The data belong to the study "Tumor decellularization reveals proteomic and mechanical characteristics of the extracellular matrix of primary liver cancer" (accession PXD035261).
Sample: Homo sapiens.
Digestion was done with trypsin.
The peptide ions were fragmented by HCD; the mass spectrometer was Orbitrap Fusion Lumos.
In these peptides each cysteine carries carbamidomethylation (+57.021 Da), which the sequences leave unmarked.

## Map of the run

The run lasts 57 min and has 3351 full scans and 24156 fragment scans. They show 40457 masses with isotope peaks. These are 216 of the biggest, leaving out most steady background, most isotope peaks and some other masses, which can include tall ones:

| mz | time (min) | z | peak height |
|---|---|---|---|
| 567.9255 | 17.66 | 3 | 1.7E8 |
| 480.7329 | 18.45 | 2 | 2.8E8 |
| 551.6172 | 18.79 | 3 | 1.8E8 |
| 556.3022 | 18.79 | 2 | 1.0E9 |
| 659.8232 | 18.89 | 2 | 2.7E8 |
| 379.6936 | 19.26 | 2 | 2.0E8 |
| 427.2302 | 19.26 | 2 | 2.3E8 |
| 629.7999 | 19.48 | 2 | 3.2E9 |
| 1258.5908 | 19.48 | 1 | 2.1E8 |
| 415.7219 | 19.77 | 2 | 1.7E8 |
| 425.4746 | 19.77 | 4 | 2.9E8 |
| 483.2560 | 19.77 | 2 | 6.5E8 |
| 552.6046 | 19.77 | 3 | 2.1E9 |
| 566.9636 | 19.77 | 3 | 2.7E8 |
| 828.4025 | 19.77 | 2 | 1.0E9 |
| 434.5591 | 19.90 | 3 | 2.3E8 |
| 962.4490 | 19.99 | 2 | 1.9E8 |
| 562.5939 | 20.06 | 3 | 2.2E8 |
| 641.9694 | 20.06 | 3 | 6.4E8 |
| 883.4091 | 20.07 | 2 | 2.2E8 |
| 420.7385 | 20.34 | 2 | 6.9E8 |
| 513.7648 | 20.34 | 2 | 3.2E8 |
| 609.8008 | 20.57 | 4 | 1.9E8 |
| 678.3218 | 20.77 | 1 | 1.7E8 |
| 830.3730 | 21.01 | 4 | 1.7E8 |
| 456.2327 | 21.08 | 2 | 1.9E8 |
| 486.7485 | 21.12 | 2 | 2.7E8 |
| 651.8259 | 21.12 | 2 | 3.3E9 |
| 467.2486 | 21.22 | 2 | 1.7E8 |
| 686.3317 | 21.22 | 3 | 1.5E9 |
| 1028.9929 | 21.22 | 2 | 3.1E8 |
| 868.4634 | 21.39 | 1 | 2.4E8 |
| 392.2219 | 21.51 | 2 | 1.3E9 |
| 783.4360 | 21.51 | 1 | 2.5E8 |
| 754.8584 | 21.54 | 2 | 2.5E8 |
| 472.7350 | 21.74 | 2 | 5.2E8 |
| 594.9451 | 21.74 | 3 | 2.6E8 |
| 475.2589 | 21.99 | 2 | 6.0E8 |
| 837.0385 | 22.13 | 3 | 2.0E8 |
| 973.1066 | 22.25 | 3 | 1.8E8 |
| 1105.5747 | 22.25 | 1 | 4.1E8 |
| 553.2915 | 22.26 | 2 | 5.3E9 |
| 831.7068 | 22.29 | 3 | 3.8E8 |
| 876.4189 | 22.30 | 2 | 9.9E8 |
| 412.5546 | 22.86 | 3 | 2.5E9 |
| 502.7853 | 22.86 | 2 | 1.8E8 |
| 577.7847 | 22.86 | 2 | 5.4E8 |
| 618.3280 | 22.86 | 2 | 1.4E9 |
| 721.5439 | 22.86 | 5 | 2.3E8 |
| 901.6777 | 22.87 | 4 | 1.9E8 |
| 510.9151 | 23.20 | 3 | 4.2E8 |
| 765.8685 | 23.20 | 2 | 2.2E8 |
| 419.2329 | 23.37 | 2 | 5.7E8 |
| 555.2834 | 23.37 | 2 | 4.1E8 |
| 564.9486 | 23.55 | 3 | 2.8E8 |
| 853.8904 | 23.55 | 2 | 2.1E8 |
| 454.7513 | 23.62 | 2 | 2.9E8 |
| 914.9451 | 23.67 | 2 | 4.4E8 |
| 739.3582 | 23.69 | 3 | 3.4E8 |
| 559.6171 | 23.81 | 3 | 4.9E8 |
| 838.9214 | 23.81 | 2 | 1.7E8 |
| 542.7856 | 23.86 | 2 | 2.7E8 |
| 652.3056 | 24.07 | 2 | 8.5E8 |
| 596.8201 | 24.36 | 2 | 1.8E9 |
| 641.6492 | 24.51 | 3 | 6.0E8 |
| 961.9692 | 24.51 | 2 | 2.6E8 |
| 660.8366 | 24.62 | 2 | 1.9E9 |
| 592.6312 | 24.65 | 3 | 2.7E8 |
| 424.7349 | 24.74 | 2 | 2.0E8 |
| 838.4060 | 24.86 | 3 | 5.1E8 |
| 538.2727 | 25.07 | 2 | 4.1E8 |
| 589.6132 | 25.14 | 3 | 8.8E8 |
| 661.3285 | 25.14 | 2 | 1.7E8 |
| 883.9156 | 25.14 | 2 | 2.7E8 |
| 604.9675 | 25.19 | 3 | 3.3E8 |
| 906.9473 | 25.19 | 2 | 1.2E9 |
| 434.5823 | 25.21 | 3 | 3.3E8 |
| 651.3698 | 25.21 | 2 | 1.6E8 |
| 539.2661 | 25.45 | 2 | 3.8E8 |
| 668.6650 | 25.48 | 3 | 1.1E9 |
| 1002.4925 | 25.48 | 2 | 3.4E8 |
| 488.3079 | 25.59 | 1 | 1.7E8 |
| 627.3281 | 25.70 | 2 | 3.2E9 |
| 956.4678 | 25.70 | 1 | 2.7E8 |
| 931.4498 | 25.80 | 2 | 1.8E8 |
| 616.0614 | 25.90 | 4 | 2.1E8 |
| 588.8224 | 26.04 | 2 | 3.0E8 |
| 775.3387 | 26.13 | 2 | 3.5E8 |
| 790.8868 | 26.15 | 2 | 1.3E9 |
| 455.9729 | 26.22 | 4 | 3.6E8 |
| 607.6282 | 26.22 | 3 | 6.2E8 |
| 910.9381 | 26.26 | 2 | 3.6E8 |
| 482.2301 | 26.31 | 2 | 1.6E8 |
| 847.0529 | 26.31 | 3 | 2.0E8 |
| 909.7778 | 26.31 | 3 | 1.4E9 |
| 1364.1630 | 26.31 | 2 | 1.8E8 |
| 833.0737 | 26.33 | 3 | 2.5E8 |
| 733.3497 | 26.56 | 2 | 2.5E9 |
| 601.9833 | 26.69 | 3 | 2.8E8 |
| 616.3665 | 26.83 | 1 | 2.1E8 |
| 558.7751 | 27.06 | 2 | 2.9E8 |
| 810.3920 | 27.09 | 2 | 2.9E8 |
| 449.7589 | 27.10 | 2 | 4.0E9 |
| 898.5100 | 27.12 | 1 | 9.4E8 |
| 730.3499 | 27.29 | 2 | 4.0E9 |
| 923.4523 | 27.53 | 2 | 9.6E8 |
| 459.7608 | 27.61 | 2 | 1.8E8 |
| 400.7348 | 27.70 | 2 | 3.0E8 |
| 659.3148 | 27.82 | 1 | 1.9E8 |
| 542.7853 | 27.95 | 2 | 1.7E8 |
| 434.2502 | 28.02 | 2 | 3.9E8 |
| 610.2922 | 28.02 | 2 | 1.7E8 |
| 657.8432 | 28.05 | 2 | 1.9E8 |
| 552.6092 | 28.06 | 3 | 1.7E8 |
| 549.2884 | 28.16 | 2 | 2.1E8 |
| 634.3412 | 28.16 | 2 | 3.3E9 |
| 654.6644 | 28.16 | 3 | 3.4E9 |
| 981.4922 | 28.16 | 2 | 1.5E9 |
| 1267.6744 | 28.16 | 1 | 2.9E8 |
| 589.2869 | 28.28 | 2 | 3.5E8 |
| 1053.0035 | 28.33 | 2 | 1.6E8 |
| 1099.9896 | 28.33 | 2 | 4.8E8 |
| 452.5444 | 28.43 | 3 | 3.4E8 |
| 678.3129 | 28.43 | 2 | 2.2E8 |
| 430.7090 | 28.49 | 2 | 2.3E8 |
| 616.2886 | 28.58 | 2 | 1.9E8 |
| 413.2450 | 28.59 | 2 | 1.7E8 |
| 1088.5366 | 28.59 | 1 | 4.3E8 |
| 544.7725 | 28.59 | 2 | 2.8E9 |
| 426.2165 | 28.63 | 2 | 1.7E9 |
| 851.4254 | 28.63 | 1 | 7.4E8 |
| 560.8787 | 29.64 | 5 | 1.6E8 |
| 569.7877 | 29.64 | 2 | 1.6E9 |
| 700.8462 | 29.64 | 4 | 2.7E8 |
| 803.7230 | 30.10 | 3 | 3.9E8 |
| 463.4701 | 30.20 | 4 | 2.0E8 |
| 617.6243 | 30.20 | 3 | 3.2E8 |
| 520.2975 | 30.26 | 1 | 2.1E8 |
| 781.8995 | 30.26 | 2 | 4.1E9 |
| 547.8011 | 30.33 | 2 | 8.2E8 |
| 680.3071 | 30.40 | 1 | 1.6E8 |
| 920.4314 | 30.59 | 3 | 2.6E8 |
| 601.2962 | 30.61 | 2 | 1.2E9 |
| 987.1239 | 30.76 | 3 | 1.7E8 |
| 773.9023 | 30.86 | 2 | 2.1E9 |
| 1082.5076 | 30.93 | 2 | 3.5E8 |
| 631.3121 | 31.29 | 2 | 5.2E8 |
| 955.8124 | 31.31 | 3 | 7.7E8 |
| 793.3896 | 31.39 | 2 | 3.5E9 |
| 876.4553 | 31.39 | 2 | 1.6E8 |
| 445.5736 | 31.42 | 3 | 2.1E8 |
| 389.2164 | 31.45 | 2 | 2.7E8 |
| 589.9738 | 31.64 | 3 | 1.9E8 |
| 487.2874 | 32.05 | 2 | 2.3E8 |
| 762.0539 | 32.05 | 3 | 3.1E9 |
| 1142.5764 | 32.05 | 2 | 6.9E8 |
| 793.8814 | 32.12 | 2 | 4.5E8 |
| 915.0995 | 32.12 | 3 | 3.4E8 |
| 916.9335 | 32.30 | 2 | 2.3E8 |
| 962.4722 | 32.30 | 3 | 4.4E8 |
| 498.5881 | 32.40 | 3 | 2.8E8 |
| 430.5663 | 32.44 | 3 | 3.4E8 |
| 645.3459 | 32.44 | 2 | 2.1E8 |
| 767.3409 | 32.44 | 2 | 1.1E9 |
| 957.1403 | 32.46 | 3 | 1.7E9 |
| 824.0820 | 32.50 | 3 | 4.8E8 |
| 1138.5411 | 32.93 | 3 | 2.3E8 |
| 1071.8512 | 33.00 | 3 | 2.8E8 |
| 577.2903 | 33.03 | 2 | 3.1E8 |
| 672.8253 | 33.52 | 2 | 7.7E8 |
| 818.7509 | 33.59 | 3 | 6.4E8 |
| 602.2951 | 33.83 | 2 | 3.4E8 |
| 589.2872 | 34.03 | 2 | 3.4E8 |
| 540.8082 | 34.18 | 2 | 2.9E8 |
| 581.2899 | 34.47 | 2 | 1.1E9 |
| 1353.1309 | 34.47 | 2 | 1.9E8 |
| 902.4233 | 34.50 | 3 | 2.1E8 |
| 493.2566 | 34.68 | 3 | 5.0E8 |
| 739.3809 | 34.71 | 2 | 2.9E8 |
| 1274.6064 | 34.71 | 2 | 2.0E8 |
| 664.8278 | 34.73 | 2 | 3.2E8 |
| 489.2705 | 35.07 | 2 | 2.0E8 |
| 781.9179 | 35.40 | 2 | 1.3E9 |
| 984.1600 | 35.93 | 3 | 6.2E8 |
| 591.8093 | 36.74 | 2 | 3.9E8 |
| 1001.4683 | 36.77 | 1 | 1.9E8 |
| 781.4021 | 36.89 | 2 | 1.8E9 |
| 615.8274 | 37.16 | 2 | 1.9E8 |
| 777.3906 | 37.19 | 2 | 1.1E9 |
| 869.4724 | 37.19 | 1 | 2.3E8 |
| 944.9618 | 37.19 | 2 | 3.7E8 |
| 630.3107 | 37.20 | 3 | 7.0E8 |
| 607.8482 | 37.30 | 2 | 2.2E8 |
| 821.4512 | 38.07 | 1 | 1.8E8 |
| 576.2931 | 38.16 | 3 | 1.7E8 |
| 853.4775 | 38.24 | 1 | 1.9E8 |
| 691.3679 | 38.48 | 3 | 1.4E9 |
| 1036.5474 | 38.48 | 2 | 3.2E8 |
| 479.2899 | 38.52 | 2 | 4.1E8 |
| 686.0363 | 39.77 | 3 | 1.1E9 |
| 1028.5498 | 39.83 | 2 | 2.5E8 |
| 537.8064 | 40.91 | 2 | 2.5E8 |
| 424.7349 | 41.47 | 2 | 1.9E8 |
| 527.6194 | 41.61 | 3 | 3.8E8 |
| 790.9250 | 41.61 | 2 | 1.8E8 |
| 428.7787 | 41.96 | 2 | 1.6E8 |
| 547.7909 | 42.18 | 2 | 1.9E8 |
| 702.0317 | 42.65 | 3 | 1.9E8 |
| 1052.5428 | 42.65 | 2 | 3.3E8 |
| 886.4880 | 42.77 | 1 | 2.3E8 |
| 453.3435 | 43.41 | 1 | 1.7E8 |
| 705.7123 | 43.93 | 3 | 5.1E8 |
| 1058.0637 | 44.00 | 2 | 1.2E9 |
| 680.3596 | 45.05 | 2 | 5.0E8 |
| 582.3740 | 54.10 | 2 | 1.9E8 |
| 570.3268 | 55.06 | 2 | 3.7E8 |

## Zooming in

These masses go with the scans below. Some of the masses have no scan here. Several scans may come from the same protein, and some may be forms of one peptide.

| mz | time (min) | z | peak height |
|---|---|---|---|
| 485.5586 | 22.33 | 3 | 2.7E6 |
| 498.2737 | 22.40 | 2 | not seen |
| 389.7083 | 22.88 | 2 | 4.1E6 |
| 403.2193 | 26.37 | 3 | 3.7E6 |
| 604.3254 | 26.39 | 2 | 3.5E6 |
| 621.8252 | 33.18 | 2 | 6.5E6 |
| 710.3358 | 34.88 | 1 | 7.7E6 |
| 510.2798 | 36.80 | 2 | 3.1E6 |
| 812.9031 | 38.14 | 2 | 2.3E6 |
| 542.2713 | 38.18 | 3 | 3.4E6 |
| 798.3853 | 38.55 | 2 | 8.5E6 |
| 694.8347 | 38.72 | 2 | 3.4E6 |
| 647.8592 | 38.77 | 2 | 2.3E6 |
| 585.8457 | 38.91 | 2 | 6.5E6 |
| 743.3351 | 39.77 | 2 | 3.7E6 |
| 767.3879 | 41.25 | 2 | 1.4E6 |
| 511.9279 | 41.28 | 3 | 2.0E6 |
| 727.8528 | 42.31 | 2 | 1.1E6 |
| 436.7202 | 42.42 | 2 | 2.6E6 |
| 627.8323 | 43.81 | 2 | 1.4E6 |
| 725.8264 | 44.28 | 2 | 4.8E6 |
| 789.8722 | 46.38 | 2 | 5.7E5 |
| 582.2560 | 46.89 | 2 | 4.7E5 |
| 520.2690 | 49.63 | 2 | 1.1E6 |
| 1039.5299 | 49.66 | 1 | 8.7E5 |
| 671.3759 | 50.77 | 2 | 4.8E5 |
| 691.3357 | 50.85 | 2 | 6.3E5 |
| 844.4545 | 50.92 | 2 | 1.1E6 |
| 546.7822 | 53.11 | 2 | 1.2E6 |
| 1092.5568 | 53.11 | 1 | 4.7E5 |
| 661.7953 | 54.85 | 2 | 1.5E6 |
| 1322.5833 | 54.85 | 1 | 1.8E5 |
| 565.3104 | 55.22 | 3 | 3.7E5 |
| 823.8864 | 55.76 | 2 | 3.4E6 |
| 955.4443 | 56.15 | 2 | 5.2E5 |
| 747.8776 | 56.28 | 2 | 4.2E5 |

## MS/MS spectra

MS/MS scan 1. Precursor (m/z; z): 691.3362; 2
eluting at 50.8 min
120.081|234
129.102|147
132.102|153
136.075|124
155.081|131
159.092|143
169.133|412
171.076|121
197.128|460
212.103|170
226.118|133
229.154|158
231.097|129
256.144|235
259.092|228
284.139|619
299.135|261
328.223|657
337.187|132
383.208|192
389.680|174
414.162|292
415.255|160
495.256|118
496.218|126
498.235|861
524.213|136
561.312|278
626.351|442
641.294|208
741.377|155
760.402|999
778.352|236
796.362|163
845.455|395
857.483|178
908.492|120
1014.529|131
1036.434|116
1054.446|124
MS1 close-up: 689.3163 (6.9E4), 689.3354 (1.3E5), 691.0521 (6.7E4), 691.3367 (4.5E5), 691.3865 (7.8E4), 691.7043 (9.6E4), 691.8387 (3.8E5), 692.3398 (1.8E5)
Fragment annotation: 132.102: y1+ | 328.223: y3+ | 415.255: y4+ | 626.351: y6+ | 741.377: y7+ | 259.092: b2+ | 641.294: b5+ | 1054.446: b9+ | 524.213: b4-H2O+ | 1036.434: b9-H2O+ | 231.097: a2+ | 299.135: internal-PNS | 383.208: internal-PWV | 414.162: internal-DPNS | 495.256: internal-PNSPV | 498.235: internal-PWVD | 159.092: imm. W
Peptide: EEPWVDPNSPVL
Confidence: 99%
Source protein: Aldo-keto reductase family 1 member C1 (AKR1C1, Q04828) (or a close relative)

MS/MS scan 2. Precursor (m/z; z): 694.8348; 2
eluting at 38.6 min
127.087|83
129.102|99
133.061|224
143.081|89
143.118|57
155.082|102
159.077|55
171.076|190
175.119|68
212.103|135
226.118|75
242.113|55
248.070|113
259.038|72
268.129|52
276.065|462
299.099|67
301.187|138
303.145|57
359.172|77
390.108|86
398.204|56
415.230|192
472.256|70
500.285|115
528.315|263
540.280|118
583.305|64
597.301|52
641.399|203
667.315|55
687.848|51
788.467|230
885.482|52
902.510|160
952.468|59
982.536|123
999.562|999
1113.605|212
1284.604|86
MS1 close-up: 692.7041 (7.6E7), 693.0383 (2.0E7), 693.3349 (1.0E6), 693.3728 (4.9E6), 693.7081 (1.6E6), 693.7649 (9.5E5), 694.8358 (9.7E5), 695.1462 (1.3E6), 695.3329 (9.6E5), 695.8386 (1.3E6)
Fragment annotation: 301.187: y3+ | 415.230: y4+ | 528.315: y5+ | 641.399: y6+ | 788.467: y7+ | 902.510: y8+ | 999.562: y9+ | 500.285: y9++ | 1113.605: y10+ | 276.065: b2+ | 390.108: b3+ | 129.102: y1-H2O+ | 398.204: y4-NH3+ | 885.482: y8-NH3+ | 982.536: y9-NH3+ | 248.070: a2+ | 127.087: internal-GP-CO | 155.082: internal-GP | 212.103: internal-NP | 359.172: internal-PNF | 472.256: internal-PNFI
Peptide: DCNPNFIINGPK
Confidence: 99%
Source protein: Complement factor H-related protein 5 (CFHR5, Q9BXR6)

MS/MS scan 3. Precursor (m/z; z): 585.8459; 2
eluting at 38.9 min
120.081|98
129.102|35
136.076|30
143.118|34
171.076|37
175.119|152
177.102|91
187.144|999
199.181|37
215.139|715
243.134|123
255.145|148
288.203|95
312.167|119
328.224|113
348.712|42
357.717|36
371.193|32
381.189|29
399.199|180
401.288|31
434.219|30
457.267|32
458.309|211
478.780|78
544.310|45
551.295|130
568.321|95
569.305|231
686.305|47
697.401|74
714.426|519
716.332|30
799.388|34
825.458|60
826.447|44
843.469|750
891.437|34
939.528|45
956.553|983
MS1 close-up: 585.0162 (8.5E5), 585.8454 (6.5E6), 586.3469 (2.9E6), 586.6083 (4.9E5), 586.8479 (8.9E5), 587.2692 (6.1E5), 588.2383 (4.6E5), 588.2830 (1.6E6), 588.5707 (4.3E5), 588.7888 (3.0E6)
Fragment annotation: 175.119: y1+ | 288.203: y2+ | 401.288: y3+ | 458.309: y4+ | 714.426: y6+ | 357.717: y6++ | 843.469: y7+ | 956.553: y8+ | 478.780: y8++ | 215.139: b2+ | 328.224: b3+ | 457.267: b4+ | 697.401: y6-NH3+ | 825.458: y7-H2O+ | 826.447: y7-NH3+ | 939.528: y8-NH3+ | 187.144: a2+ | 243.134: internal-LE | 371.193: internal-LEQ
Peptide: TLLEQQGLIR
Confidence: 99%
Source protein: Phosphoenolpyruvate carboxykinase [GTP], mitochondrial (PCK2, Q16822)

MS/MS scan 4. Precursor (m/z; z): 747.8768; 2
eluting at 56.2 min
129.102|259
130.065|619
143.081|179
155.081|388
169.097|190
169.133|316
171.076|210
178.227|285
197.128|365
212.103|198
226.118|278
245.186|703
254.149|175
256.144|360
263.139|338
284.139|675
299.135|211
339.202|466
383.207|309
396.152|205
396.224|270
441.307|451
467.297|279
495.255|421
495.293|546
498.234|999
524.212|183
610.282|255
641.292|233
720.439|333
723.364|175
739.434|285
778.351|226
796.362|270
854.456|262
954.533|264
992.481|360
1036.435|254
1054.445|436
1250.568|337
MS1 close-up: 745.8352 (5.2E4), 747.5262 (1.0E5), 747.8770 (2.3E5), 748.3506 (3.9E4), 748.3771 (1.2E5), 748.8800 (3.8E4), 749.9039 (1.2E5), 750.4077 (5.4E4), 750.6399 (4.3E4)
Relative to scan 1, the neutral mass is about 113.08 Da heavier. Recurring here: scan 1's b5+ and b9+. Shifted by that mass: scan 1's y1+ to 245.186 (y2+ here), y3+ to 441.307 (y4+ here), y6+ to 739.434 (y7+ here), y7+ to 854.456 (y8+ here).
Fragment annotation: 245.186: y2+ | 441.307: y4+ | 739.434: y7+ | 854.456: y8+ | 641.292: b5+ | 1054.445: b9+ | 1250.568: b11+ | 524.212: b4-H2O+ | 1036.435: b9-H2O+ | 299.135: internal-PNS | 383.207: internal-PWV | 495.255: internal-PNSPV | 498.234: internal-PWVD
Peptide: EEPWVDPNSPVLL
Confidence: 85%
Source protein: Aldo-keto reductase family 1 member C1 (AKR1C1, Q04828) (or a close relative)

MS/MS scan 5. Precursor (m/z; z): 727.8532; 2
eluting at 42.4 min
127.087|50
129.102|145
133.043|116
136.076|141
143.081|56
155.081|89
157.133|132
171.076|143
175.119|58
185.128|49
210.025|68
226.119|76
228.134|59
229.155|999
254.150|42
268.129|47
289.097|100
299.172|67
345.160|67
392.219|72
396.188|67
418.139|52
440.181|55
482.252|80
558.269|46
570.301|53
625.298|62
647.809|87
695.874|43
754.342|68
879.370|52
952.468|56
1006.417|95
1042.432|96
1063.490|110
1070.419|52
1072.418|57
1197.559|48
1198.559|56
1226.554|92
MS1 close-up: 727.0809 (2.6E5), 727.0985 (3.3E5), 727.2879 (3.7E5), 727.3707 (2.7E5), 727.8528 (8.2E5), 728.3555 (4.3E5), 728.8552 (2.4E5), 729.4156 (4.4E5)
Fragment annotation: 229.155: y2+ | 392.219: y3+ | 185.128: b2+ | 345.160: b3+ | 1063.490: b9+ | 1226.554: b10+ | 157.133: a2+ | 1198.559: a10+ | 289.097: internal-CQ | 418.139: internal-CQE | 440.181: internal-FEY | 133.043: imm. C(cam) | 136.076: imm. Y
Peptide: AICQEGKFEYPI
Confidence: 60%
Source protein: Complement factor H-related protein 5 (CFHR5, Q9BXR6), if the peptide is right

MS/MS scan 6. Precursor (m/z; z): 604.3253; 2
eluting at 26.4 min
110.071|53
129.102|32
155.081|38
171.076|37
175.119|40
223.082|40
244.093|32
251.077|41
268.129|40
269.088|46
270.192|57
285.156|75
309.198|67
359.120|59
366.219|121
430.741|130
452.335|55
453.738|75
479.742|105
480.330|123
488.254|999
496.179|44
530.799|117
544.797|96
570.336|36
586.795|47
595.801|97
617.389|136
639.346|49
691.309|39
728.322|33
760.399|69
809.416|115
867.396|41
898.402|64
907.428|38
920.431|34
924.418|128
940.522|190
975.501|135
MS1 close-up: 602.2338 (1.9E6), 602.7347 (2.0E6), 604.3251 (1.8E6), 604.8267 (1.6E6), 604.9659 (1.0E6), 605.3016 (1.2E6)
Fragment annotation: 728.322: y6+ | 270.192: b2+ | 480.330: b4+ | 617.389: b5+ | 309.198: b5++ | 366.219: b6++ | 430.741: b7++ | 975.501: b8+ | 488.254: b8++ | 544.797: b9++ | 479.742: b8-NH3++ | 452.335: a4+ | 244.093: internal-NE | 359.120: internal-NED | 496.179: internal-HNED | 110.071: imm. H
Peptide: RIPIHNEDIT
Confidence: 99%
Source protein: Protein TFG (TFG, Q92734)

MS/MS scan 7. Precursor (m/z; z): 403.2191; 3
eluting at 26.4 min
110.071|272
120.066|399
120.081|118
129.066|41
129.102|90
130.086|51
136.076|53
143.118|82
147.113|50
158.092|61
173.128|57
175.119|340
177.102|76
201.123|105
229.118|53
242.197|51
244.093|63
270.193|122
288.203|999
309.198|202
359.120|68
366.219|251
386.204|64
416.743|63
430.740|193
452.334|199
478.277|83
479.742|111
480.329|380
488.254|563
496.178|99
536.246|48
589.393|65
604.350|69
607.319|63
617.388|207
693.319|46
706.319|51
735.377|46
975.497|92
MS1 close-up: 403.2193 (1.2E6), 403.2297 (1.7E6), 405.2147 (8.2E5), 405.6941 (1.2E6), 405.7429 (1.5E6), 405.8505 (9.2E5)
The same neutral mass as scan 6, in a different charge state and at about the same time. Shared peaks include that scan's b2+, b4+, b5+, b5++, b6++, b7++, b8+ and b8++.
Fragment annotation: 120.066: y1+ | 270.193: b2+ | 480.329: b4+ | 617.388: b5+ | 309.198: b5++ | 366.219: b6++ | 430.740: b7++ | 975.497: b8+ | 488.254: b8++ | 175.119: b3-H2O++ | 479.742: b8-NH3++ | 242.197: a2+ | 452.334: a4+ | 589.393: a5+ | 201.123: internal-DI-CO | 229.118: internal-DI | 244.093: internal-NE | 359.120: internal-NED | 496.178: internal-HNED | 706.319: internal-PIHNED | 110.071: imm. H
Peptide: RIPIHNEDIT
Confidence: 99%
Source protein: Protein TFG (TFG, Q92734)

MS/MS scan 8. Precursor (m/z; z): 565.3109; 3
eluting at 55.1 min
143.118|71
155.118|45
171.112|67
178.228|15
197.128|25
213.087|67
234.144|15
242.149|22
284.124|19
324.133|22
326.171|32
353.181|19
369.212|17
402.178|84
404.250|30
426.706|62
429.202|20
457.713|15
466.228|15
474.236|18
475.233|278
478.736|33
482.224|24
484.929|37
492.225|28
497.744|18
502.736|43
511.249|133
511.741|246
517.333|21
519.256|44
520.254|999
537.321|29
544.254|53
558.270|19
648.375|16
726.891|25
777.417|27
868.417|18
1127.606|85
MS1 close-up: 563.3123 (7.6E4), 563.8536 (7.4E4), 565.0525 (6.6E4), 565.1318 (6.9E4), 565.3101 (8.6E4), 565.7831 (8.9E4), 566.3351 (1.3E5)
Fragment annotation: 1127.606: y9+ | 726.891: y12++ | 484.929: y12+++ | 171.112: b2+ | 242.149: b3+ | 143.118: a2+
Peptide: GLAPDLPEDLYHLIK
Confidence: 60%
Source protein: Small ribosomal subunit protein uS15 (RPS13, P62277), if the peptide is right

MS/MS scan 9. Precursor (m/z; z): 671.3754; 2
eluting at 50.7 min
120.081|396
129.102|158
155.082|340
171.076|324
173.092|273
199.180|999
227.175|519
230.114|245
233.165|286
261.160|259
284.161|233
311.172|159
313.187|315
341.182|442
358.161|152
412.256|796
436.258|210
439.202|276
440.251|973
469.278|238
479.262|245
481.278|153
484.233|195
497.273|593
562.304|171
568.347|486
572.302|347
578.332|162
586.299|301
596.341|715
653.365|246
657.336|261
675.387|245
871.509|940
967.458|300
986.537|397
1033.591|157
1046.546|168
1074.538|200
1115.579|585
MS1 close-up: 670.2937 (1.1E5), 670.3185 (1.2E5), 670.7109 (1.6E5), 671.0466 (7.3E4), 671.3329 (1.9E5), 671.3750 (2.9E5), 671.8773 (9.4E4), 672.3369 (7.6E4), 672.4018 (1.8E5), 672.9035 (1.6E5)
Fragment annotation: 562.304: y5+ | 675.387: y6+ | 871.509: y8+ | 436.258: y8++ | 986.537: y9+ | 1115.579: y10+ | 227.175: b2+ | 129.102: y1-H2O+ | 199.180: a2+ | 358.161: internal-LED
Peptide: LLEDPVLCALAK
Confidence: 90%
Source protein: Aldo-keto reductase family 1 member C1 (AKR1C1, Q04828) (or a close relative)

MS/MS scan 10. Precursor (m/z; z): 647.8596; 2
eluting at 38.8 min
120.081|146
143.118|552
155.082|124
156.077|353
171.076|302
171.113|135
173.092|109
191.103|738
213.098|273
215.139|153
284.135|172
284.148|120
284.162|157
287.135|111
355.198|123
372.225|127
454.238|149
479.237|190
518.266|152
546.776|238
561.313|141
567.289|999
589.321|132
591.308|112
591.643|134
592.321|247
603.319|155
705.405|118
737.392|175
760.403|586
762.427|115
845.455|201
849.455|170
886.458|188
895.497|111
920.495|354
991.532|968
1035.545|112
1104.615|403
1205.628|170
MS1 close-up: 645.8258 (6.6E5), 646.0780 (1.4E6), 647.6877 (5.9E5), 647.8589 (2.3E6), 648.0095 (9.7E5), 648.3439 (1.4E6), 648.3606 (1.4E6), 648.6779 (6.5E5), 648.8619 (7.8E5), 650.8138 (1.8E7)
Fragment annotation: 191.103: y2+ | 895.497: y10+ | 287.135: b4+ | 849.455: b10+ | 920.495: b11+ | 991.532: b12+ | 1104.615: b13+ | 173.092: y2-H2O+ | 760.403: b9-H2O+
Peptide: ASAGLLGAHAAAITA
Confidence: 90%
Source protein: Complement C4-B (C4B, P0C0L5) (or a close relative)

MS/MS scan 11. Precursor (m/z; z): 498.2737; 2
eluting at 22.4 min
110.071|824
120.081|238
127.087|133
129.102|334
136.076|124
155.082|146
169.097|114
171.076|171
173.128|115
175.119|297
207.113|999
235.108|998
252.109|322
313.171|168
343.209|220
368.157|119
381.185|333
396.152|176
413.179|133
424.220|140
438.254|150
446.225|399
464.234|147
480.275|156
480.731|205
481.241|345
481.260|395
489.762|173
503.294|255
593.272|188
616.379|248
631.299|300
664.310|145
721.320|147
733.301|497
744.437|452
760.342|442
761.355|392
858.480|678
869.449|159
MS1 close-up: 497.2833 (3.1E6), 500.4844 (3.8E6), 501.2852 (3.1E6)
Fragment annotation: 175.119: y1+ | 503.294: y5+ | 616.379: y6+ | 744.437: y7+ | 858.480: y8+ | 252.109: b2+ | 489.762: prec-NH3++ | 110.071: imm. H
Peptide: HNQITGIGR
Confidence: 99%
Source protein: Podocan (PODN, Q7Z5L7)

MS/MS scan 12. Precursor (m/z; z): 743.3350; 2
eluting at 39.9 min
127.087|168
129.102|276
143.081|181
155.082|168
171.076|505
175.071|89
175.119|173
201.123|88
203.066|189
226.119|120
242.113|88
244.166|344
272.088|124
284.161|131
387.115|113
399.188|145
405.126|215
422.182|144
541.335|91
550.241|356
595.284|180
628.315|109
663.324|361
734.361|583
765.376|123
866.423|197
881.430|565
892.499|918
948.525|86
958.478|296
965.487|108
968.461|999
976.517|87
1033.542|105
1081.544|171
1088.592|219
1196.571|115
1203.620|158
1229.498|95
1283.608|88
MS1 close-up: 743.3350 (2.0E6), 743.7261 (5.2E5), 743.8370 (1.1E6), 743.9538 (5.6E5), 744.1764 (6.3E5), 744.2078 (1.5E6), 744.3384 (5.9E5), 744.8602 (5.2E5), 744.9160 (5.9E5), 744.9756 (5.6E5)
Fragment annotation: 175.119: y1+ | 422.182: y3+ | 550.241: y4+ | 663.324: y5+ | 734.361: y6+ | 881.430: y7+ | 968.461: y8+ | 1081.544: y9+ | 1196.571: y10+ | 1283.608: y11+ | 203.066: b2+ | 405.126: b4+ | 272.088: b3-H2O+ | 387.115: b4-H2O+ | 175.071: a2+ | 201.123: internal-LS
Peptide: DSSDLSFAIQCSR
Confidence: 99%
Source protein: Protein TFG (TFG, Q92734)

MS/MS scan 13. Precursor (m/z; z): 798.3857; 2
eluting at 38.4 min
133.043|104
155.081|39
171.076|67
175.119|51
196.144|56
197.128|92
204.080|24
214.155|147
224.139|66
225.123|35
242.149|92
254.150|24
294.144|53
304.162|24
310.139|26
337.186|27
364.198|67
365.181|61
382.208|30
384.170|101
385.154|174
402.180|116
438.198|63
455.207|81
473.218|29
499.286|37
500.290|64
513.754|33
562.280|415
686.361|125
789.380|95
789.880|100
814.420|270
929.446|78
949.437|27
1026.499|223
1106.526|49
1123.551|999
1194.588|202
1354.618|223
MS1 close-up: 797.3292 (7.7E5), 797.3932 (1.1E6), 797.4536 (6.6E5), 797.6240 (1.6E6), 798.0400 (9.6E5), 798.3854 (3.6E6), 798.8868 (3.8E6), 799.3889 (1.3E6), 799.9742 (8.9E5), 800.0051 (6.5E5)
Fragment annotation: 175.119: y1+ | 304.162: y2+ | 686.361: y5+ | 814.420: y6+ | 929.446: y7+ | 1026.499: y8+ | 513.754: y8++ | 1123.551: y9+ | 562.280: y9++ | 1194.588: y10+ | 1354.618: y11+ | 242.149: b2+ | 402.180: b3+ | 473.218: b4+ | 1106.526: y9-NH3+ | 224.139: b2-H2O+ | 225.123: b2-NH3+ | 384.170: b3-H2O+ | 385.154: b3-NH3+ | 455.207: b4-H2O+ | 214.155: a2+ | 789.380: prec-H2O++ | 310.139: internal-PPD | 438.198: internal-PPDQ | 133.043: imm. C(cam) | 789.880: prec-H2O++ 13C
Peptide: QLCAPPDQPWVER
Confidence: 99%
Source protein: C-C motif chemokine 19 (CCL19, Q99731)

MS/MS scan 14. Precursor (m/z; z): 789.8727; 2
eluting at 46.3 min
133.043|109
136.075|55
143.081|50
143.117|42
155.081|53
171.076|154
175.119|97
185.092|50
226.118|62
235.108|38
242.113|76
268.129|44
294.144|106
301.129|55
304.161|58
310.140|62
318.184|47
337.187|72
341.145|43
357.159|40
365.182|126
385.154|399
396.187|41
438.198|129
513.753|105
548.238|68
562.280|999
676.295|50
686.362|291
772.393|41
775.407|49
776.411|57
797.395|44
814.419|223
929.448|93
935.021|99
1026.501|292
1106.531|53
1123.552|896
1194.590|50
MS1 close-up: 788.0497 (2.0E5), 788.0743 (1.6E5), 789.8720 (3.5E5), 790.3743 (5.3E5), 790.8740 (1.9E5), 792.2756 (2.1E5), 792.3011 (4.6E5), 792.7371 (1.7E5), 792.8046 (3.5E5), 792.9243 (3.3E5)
Compared with scan 13, the neutral mass is about 17.03 Da lighter. The peaks in common include that scan's y5+, y6+, y7+, y8+, y8++, y9+, y9++ and y10+. Shifted by that mass: scan 13's b3+ to 385.154.
Fragment annotation: 175.119: y1+ | 304.161: y2+ | 686.362: y5+ | 814.419: y6+ | 929.448: y7+ | 1026.501: y8+ | 513.753: y8++ | 1123.552: y9+ | 562.280: y9++ | 1194.590: y10+ | 385.154: b3+ | 797.395: y6-NH3+ | 1106.531: y9-NH3+ | 357.159: a3+ | 226.118: internal-QP | 310.140: internal-PPD | 341.145: internal-PDQ | 438.198: internal-PPDQ | 133.043: imm. C(cam)
Peptide: (pyro)-QLCAPPDQPWVER
Confidence: 99%
Source protein: C-C motif chemokine 19 (CCL19, Q99731)

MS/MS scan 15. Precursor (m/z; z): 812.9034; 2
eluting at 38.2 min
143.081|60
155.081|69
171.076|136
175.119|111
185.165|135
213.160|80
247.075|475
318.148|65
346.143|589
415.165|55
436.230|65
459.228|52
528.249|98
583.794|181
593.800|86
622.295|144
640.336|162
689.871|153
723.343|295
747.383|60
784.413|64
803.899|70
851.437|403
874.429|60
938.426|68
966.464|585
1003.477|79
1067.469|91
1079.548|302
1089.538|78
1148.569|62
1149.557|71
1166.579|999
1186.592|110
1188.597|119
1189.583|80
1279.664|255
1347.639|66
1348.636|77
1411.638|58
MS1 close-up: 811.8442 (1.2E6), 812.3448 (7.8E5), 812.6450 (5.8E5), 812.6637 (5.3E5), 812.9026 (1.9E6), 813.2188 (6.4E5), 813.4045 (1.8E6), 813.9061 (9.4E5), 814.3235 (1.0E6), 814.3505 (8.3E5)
Fragment annotation: 175.119: y1+ | 436.230: y3+ | 622.295: y5+ | 723.343: y6+ | 851.437: y7+ | 966.464: y8+ | 1079.548: y9+ | 1166.579: y10+ | 583.794: y10++ | 1279.664: y11+ | 640.336: y11++ | 689.871: y12++ | 747.383: y13++ | 247.075: b2+ | 346.143: b3+ | 459.228: b4+ | 1189.583: b11+ | 1148.569: y10-H2O+ | 1149.557: y10-NH3+ | 528.249: b5-H2O+ | 318.148: a3+ | 803.899: prec-H2O++ | 185.165: internal-VI-CO | 213.160: internal-VI
Peptide: MDVISIDKTGENFR
Confidence: 99%
Source protein: Small ribosomal subunit protein eS4, X isoform (RPS4X, P62701)

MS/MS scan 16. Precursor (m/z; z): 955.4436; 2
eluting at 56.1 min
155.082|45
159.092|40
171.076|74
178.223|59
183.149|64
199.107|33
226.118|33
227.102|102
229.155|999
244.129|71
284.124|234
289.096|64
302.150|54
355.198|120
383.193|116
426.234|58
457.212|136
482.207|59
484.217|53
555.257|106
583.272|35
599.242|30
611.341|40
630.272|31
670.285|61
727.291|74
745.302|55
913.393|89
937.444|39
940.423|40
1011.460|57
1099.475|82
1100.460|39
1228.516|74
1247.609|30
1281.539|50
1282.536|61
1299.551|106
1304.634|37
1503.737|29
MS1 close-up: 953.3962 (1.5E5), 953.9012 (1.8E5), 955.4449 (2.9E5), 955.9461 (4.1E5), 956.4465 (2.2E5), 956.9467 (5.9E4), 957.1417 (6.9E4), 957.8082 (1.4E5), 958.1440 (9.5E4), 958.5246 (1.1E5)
Fragment annotation: 229.155: y2+ | 611.341: y6+ | 289.096: b2+ | 630.272: b5+ | 745.302: b6+ | 913.393: b8+ | 1099.475: b9+ | 1228.516: b10+ | 1299.551: b11+ | 482.207: b4-NH3+ | 727.291: b6-H2O+ | 1281.539: b11-H2O+ | 1282.536: b11-NH3+ | 199.107: internal-PE-CO | 227.102: internal-PE | 284.124: internal-DPA | 383.193: internal-PEGV | 457.212: internal-PIMD | 484.217: internal-PAWE | 555.257: internal-PAWEA | 159.092: imm. W
Peptide: QCPIMDPAWEAPEGVPI
Confidence: 99%
Source protein: Phosphoenolpyruvate carboxykinase [GTP], mitochondrial (PCK2, Q16822)

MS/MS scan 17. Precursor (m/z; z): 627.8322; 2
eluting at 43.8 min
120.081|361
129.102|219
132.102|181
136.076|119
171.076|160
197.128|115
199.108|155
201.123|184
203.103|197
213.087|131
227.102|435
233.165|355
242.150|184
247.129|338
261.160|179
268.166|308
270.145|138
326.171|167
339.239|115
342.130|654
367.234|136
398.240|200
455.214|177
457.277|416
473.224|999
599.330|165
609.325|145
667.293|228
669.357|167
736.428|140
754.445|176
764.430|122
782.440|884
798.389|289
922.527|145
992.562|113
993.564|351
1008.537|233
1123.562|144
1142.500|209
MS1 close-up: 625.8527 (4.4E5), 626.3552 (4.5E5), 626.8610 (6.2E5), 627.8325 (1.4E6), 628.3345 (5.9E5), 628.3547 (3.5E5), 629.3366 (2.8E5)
Fragment annotation: 132.102: y1+ | 247.129: y2+ | 473.224: y4+ | 798.389: y7+ | 457.277: b5+ | 669.357: b7+ | 782.440: b8+ | 1008.537: b10+ | 1123.562: b11+ | 455.214: y4-H2O+ | 199.108: b2-NH3+ | 764.430: b8-H2O+ | 754.445: a8+ | 213.087: internal-PD | 227.102: internal-PE | 242.150: internal-GLA | 326.171: internal-PDL | 342.130: internal-PED | 667.293: internal-PDLPED
Peptide: SKGLAPDLPEDL
Confidence: 90%
Source protein: Small ribosomal subunit protein uS15 (RPS13, P62277)

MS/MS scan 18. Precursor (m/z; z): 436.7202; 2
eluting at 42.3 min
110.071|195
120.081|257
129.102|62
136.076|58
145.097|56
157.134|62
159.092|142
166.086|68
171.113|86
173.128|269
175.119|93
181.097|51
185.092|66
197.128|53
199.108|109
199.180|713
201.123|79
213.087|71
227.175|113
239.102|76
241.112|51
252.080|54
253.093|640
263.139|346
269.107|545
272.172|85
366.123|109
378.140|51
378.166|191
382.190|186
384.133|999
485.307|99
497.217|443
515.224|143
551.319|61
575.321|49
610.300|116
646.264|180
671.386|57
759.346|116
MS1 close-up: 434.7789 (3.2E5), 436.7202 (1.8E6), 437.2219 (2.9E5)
Fragment annotation: 166.086: y1+ | 263.139: y2+ | 378.166: y3+ | 515.224: y4+ | 646.264: y5+ | 759.346: y6+ | 227.175: b2+ | 610.300: b5+ | 497.217: y4-H2O+ | 199.180: a2+ | 185.092: internal-DP-CO | 213.087: internal-DP | 241.112: internal-MH-CO | 253.093: internal-HD | 269.107: internal-MH | 382.190: internal-IMH | 384.133: internal-MHD | 110.071: imm. H | 120.081: imm. F
Peptide: IIMHDPF
Confidence: 99%
Source protein: Phosphoenolpyruvate carboxykinase [GTP], mitochondrial (PCK2, Q16822) (or a close relative)

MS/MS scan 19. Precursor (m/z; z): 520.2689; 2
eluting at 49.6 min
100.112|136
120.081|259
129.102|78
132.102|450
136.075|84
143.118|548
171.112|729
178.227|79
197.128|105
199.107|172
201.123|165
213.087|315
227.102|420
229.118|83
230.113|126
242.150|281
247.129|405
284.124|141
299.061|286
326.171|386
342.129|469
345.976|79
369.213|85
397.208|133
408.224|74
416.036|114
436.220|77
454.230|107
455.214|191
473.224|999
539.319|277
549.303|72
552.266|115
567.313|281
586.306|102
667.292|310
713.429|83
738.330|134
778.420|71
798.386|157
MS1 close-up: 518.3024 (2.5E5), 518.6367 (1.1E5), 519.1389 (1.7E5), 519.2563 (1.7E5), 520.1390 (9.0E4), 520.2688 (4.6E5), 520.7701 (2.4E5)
Relative to scan 17, this peptide measures about 215.13 Da lighter. The peaks in common include scan 17's y1+, y2+, y4+ and y7+. Moved by the same mass: scan 17's b5+ to 242.150 (b3+ here), b7+ to 454.230 (b5+ here), b8+ to 567.313 (b6+ here).
Fragment annotation: 132.102: y1+ | 247.129: y2+ | 473.224: y4+ | 586.306: y5+ | 798.386: y7+ | 171.112: b2+ | 242.150: b3+ | 454.230: b5+ | 567.313: b6+ | 229.118: y2-H2O+ | 455.214: y4-H2O+ | 436.220: b5-H2O+ | 549.303: b6-H2O+ | 143.118: a2+ | 539.319: a6+ | 199.107: internal-PE-CO | 213.087: internal-PD | 227.102: internal-PE | 284.124: internal-APD | 326.171: internal-PDL | 342.129: internal-PED | 397.208: internal-LAPD | 552.266: internal-PDLPE | 667.292: internal-PDLPED
Peptide: GLAPDLPEDL
Confidence: 99%
Source protein: Small ribosomal subunit protein uS15 (RPS13, P62277)

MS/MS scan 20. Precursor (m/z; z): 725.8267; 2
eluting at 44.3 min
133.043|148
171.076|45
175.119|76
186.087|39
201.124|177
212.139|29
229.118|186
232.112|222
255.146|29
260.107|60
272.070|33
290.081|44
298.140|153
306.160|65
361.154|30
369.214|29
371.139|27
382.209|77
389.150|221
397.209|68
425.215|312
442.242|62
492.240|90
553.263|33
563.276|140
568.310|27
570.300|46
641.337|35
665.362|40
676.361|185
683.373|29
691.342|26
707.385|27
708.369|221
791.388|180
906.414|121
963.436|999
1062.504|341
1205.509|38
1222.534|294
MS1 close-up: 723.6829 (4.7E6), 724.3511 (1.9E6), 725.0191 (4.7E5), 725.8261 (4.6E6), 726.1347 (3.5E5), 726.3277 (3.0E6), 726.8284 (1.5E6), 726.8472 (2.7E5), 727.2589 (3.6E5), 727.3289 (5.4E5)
Fragment annotation: 175.119: y1+ | 306.160: y2+ | 492.240: y3+ | 563.276: y4+ | 676.361: y5+ | 791.388: y6+ | 906.414: y7+ | 963.436: y8+ | 1062.504: y9+ | 1222.534: y10+ | 229.118: b2+ | 389.150: b3+ | 1205.509: y10-NH3+ | 371.139: b3-H2O+ | 201.124: a2+ | 361.154: a3+ | 232.112: internal-CV-CO | 260.107: internal-CV | 272.070: internal-EC-H2O | 290.081: internal-EC | 133.043: imm. C(cam)
Peptide: VECVGDDIAWMR
Confidence: 99%
Source protein: Phosphoenolpyruvate carboxykinase [GTP], mitochondrial (PCK2, Q16822)

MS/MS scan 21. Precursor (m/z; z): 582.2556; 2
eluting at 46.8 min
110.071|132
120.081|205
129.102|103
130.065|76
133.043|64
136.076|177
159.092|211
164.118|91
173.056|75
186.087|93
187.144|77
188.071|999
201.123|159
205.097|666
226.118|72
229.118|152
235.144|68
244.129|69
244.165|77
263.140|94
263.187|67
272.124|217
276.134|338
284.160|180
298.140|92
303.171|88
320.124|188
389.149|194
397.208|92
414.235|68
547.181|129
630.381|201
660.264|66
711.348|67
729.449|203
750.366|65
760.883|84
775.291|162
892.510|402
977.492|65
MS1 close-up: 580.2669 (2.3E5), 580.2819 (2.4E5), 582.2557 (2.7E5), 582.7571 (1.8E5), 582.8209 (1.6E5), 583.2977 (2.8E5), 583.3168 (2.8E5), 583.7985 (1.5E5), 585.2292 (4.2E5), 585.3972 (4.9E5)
Relative to scan 20, the neutral mass is about 287.14 Da lighter. The peaks in common include scan 20's b2+ and b3+. Shifted by that mass: scan 20's y3+ to 205.097 (y1+ here), y4+ to 276.134 (y2+ here).
Fragment annotation: 205.097: y1+ | 276.134: y2+ | 229.118: b2+ | 389.149: b3+ | 660.264: b6+ | 775.291: b7+ | 201.123: a2+ | 272.124: internal-VGD | 133.043: imm. C(cam) | 159.092: imm. W
Peptide: VECVGDDIAW
Confidence: 99%
Source protein: Phosphoenolpyruvate carboxykinase [GTP], mitochondrial (PCK2, Q16822) (or a close relative)

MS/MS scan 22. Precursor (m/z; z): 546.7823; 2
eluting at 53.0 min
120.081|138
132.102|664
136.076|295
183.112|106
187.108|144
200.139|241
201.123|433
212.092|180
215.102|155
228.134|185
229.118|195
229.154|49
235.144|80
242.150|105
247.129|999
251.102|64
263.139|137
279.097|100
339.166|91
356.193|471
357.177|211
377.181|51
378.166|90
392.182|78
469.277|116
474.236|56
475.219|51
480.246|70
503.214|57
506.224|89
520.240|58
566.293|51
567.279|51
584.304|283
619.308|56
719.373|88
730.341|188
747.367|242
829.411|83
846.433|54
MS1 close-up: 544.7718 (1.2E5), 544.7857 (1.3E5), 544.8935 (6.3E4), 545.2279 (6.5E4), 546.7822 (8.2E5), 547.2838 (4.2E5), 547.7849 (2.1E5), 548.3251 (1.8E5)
Fragment annotation: 132.102: y1+ | 247.129: y2+ | 228.134: b2+ | 356.193: b3+ | 469.277: b4+ | 584.304: b5+ | 747.367: b6+ | 846.433: b7+ | 229.118: y2-H2O+ | 339.166: b3-NH3+ | 566.293: b5-H2O+ | 567.279: b5-NH3+ | 730.341: b6-NH3+ | 829.411: b7-NH3+ | 200.139: a2+ | 719.373: a6+ | 187.108: internal-VD-CO | 215.102: internal-VD | 235.144: internal-YV-CO | 242.150: internal-LQ | 251.102: internal-DY-CO | 263.139: internal-YV | 279.097: internal-DY | 357.177: internal-QLD | 378.166: internal-DYV | 392.182: internal-LDY | 520.240: internal-QLDY | 136.076: imm. Y
Peptide: NLQLDYVDL
Confidence: 99%
Source protein: Aldo-keto reductase family 1 member C1 (AKR1C1, Q04828) (or a close relative)

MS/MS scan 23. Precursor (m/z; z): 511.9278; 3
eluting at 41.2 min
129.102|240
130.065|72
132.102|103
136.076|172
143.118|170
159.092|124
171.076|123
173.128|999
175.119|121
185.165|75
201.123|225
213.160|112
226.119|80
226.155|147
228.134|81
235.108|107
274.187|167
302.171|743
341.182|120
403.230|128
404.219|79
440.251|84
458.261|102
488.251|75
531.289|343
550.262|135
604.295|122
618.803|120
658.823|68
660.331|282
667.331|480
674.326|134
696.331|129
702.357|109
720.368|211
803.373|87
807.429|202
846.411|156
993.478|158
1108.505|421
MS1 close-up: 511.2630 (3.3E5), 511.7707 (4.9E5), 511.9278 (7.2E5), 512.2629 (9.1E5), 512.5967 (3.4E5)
Fragment annotation: 175.119: y1+ | 274.187: y2+ | 403.230: y3+ | 531.289: y4+ | 660.331: y5+ | 846.411: y6+ | 993.478: y7+ | 1108.505: y8+ | 618.803: y9++ | 667.331: y10++ | 201.123: b2+ | 658.823: y10-NH3++ | 173.128: a2+ | 226.155: internal-PK | 341.182: internal-PKD | 488.251: internal-PKDF | 674.326: internal-PKDFW | 803.373: internal-PKDFWE | 159.092: imm. W
Peptide: SLPKDFWEQEVR
Confidence: 99%
Source protein: Phosphoenolpyruvate carboxykinase [GTP], mitochondrial (PCK2, Q16822)

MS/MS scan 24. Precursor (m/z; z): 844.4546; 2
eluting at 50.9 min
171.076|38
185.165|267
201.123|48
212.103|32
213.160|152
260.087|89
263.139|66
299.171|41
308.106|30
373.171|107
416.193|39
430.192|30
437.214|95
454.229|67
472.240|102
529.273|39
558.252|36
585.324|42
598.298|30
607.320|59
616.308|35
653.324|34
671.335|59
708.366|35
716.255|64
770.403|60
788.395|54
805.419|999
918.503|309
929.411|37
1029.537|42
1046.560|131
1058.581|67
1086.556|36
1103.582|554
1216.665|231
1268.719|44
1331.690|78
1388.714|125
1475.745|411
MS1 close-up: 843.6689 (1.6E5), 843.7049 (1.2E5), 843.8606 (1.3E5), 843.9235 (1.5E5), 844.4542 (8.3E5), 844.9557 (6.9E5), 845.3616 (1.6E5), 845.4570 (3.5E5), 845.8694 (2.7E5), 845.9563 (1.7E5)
Fragment annotation: 437.214: y3+ | 607.320: y5+ | 708.366: y6+ | 805.419: y7+ | 918.503: y8+ | 1046.560: y9+ | 1103.582: y10+ | 1216.665: y11+ | 1331.690: y12+ | 1388.714: y13+ | 1475.745: y14+ | 213.160: b2+ | 472.240: b5+ | 585.324: b6+ | 770.403: b8+ | 788.395: y7-NH3+ | 1029.537: y9-NH3+ | 1086.556: y10-NH3+ | 454.229: b5-H2O+ | 185.165: a2+ | 201.123: internal-LS | 260.087: internal-SGD | 299.171: internal-LGQ | 373.171: internal-LSGD
Peptide: VLSGDLGQLPTGIRDF
Confidence: 99%
Source protein: Phosphoenolpyruvate carboxykinase [GTP], mitochondrial (PCK2, Q16822)

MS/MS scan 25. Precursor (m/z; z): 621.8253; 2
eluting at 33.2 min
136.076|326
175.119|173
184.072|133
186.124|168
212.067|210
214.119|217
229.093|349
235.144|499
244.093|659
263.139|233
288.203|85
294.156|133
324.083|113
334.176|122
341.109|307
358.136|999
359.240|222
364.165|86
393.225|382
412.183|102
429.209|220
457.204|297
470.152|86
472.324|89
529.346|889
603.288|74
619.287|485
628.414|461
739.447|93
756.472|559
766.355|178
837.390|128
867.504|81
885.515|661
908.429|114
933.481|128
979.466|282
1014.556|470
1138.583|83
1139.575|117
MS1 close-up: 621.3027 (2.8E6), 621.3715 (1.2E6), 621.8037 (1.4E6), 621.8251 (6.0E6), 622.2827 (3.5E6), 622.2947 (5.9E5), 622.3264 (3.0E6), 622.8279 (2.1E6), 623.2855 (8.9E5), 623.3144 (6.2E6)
Fragment annotation: 175.119: y1+ | 288.203: y2+ | 359.240: y3+ | 472.324: y4+ | 529.346: y5+ | 628.414: y6+ | 756.472: y7+ | 885.515: y8+ | 1014.556: y9+ | 229.093: b2+ | 358.136: b3+ | 739.447: y7-NH3+ | 867.504: y8-H2O+ | 212.067: b2-NH3+ | 341.109: b3-NH3+ | 470.152: b4-NH3+ | 244.093: internal-NE
Peptide: NNEEQVGLAIR
Confidence: 99%
Source protein: Aldo-keto reductase family 1 member C1 (AKR1C1, Q04828) (or a close relative)

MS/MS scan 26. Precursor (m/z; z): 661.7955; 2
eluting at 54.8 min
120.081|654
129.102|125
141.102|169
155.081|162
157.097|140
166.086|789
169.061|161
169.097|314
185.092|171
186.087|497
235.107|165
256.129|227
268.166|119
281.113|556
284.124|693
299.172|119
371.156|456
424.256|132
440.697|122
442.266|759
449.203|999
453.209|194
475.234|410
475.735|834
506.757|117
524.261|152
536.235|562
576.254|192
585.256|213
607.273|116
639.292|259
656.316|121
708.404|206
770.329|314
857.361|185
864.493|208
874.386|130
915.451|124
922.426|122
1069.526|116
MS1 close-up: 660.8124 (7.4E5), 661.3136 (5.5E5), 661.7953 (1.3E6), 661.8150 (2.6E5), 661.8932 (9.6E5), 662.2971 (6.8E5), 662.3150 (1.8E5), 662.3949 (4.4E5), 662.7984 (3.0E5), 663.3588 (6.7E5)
Fragment annotation: 166.086: y1+ | 281.113: y2+ | 449.203: y4+ | 536.235: y5+ | 186.087: b2+ | 299.172: b3+ | 656.316: b6+ | 874.386: b8+ | 169.061: b2-NH3+ | 453.209: b5-NH3+ | 639.292: b6-NH3+ | 770.329: b7-NH3+ | 857.361: b8-NH3+ | 141.102: internal-PA-CO | 157.097: internal-SP-CO | 169.097: internal-PA | 185.092: internal-SP | 256.129: internal-SPA | 284.124: internal-PAD | 371.156: internal-SPAD | 120.081: imm. F
Peptide: GQLGNWMSPADF
Confidence: 99%
Source protein: Phosphoenolpyruvate carboxykinase [GTP], mitochondrial (PCK2, Q16822)

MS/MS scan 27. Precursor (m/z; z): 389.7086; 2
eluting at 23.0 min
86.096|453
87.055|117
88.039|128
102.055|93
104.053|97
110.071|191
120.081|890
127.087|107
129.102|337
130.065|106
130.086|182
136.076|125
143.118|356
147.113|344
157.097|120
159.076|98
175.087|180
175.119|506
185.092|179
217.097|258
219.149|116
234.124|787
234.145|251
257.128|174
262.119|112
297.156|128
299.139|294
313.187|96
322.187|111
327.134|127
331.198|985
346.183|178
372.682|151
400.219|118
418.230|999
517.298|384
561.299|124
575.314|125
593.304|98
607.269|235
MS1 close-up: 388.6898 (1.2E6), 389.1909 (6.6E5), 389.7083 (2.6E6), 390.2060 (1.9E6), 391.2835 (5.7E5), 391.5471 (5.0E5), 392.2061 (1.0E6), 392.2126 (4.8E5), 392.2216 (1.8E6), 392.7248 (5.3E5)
Fragment annotation: 147.113: y1+ | 234.145: y2+ | 331.198: y3+ | 418.230: y4+ | 517.298: y5+ | 262.119: b2+ | 129.102: y1-H2O+ | 130.086: y1-NH3+ | 313.187: y3-H2O+ | 400.219: y4-H2O+ | 87.055: a1+ | 234.124: a2+ | 157.097: internal-SP-CO | 185.092: internal-SP | 120.081: imm. F
Peptide: NFVSPSK
Confidence: 99%
Source protein: Complement factor H-related protein 5 (CFHR5, Q9BXR6) (or a close relative)

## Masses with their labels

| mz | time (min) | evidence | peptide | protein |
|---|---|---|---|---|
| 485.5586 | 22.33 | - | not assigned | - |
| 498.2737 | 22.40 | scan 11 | HNQITGIGR | PODN |
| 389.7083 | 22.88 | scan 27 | NFVSPSK | CFHR5 (or a close relative) |
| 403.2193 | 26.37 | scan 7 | RIPIHNEDIT | TFG |
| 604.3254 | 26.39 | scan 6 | RIPIHNEDIT | TFG |
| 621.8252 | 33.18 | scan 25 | NNEEQVGLAIR | AKR1C1 (or a close relative) |
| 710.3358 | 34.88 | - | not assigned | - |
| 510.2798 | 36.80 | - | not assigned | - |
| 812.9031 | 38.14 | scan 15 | MDVISIDKTGENFR | RPS4X |
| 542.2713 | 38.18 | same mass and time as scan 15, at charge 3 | MDVISIDKTGENFR | RPS4X |
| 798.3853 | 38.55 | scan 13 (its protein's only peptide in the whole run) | QLCAPPDQPWVER | CCL19 (rests on one peptide) |
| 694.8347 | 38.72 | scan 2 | DCNPNFIINGPK | CFHR5 |
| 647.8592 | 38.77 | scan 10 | ASAGLLGAHAAAITA | C4B (or a close relative) |
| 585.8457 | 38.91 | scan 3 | TLLEQQGLIR | PCK2 |
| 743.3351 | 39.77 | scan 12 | DSSDLSFAIQCSR | TFG |
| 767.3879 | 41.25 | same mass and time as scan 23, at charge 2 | SLPKDFWEQEVR | PCK2 |
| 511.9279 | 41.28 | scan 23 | SLPKDFWEQEVR | PCK2 |
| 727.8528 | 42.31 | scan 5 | AICQEGKFEYPI (uncertain) | CFHR5, if the peptide is right |
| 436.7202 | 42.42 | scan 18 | IIMHDPF | PCK2 (or a close relative) |
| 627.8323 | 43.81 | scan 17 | SKGLAPDLPEDL | RPS13 |
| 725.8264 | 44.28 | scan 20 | VECVGDDIAWMR | PCK2 |
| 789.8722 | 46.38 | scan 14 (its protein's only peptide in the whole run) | (pyro)-QLCAPPDQPWVER | CCL19 (rests on one peptide) |
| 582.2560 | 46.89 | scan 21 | VECVGDDIAW | PCK2 (or a close relative) |
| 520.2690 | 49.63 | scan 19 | GLAPDLPEDL | RPS13 |
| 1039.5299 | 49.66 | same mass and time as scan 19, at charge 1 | GLAPDLPEDL | RPS13 |
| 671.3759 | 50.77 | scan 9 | LLEDPVLCALAK | AKR1C1 (or a close relative) |
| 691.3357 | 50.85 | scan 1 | EEPWVDPNSPVL | AKR1C1 (or a close relative) |
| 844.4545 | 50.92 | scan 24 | VLSGDLGQLPTGIRDF | PCK2 |
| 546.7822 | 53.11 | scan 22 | NLQLDYVDL | AKR1C1 (or a close relative) |
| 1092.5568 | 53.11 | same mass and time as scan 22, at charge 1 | NLQLDYVDL | AKR1C1 (or a close relative) |
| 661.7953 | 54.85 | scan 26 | GQLGNWMSPADF | PCK2 |
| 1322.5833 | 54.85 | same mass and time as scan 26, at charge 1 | GQLGNWMSPADF | PCK2 |
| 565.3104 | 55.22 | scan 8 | GLAPDLPEDLYHLIK (uncertain) | RPS13, if the peptide is right |
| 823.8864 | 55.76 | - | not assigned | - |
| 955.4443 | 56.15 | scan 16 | QCPIMDPAWEAPEGVPI | PCK2 |
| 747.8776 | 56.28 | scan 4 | EEPWVDPNSPVLL | AKR1C1 (or a close relative) |

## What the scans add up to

- Scans 1, 4, 9, 22 and 25: 5 peptides of Aldo-keto reductase family 1 member C1 (AKR1C1, Q04828). These scans cover residues 56-66, 105-113 and 224-246 of its 323 residues. Each could also come from a close relative.
- Scans 2 and 27: 2 peptides of Complement factor H-related protein 5 (CFHR5, Q9BXR6). These scans cover residues 58-64 and 236-247 of its 569 residues. 1 of the peptides could also come from a close relative. Scan 5 may belong here too.
- Scans 3, 16, 18, 20, 21, 23, 24 and 26: 8 peptides of Phosphoenolpyruvate carboxykinase [GTP], mitochondrial (PCK2, Q16822). These scans cover residues 32-47, 75-84, 129-140, 323-334, 430-446, 492-498 and 597-608 of its 640 residues. 2 of the peptides could also come from a close relative.
- Scans 6, 7 and 12: 2 peptides of Protein TFG (TFG, Q92734). These scans cover residues 23-32 and 70-82 of its 400 residues.
- Scans 17 and 19: 2 peptides of Small ribosomal subunit protein uS15 (RPS13, P62277). These scans cover residues 77-88 of its 151 residues. Scan 8 may belong here too.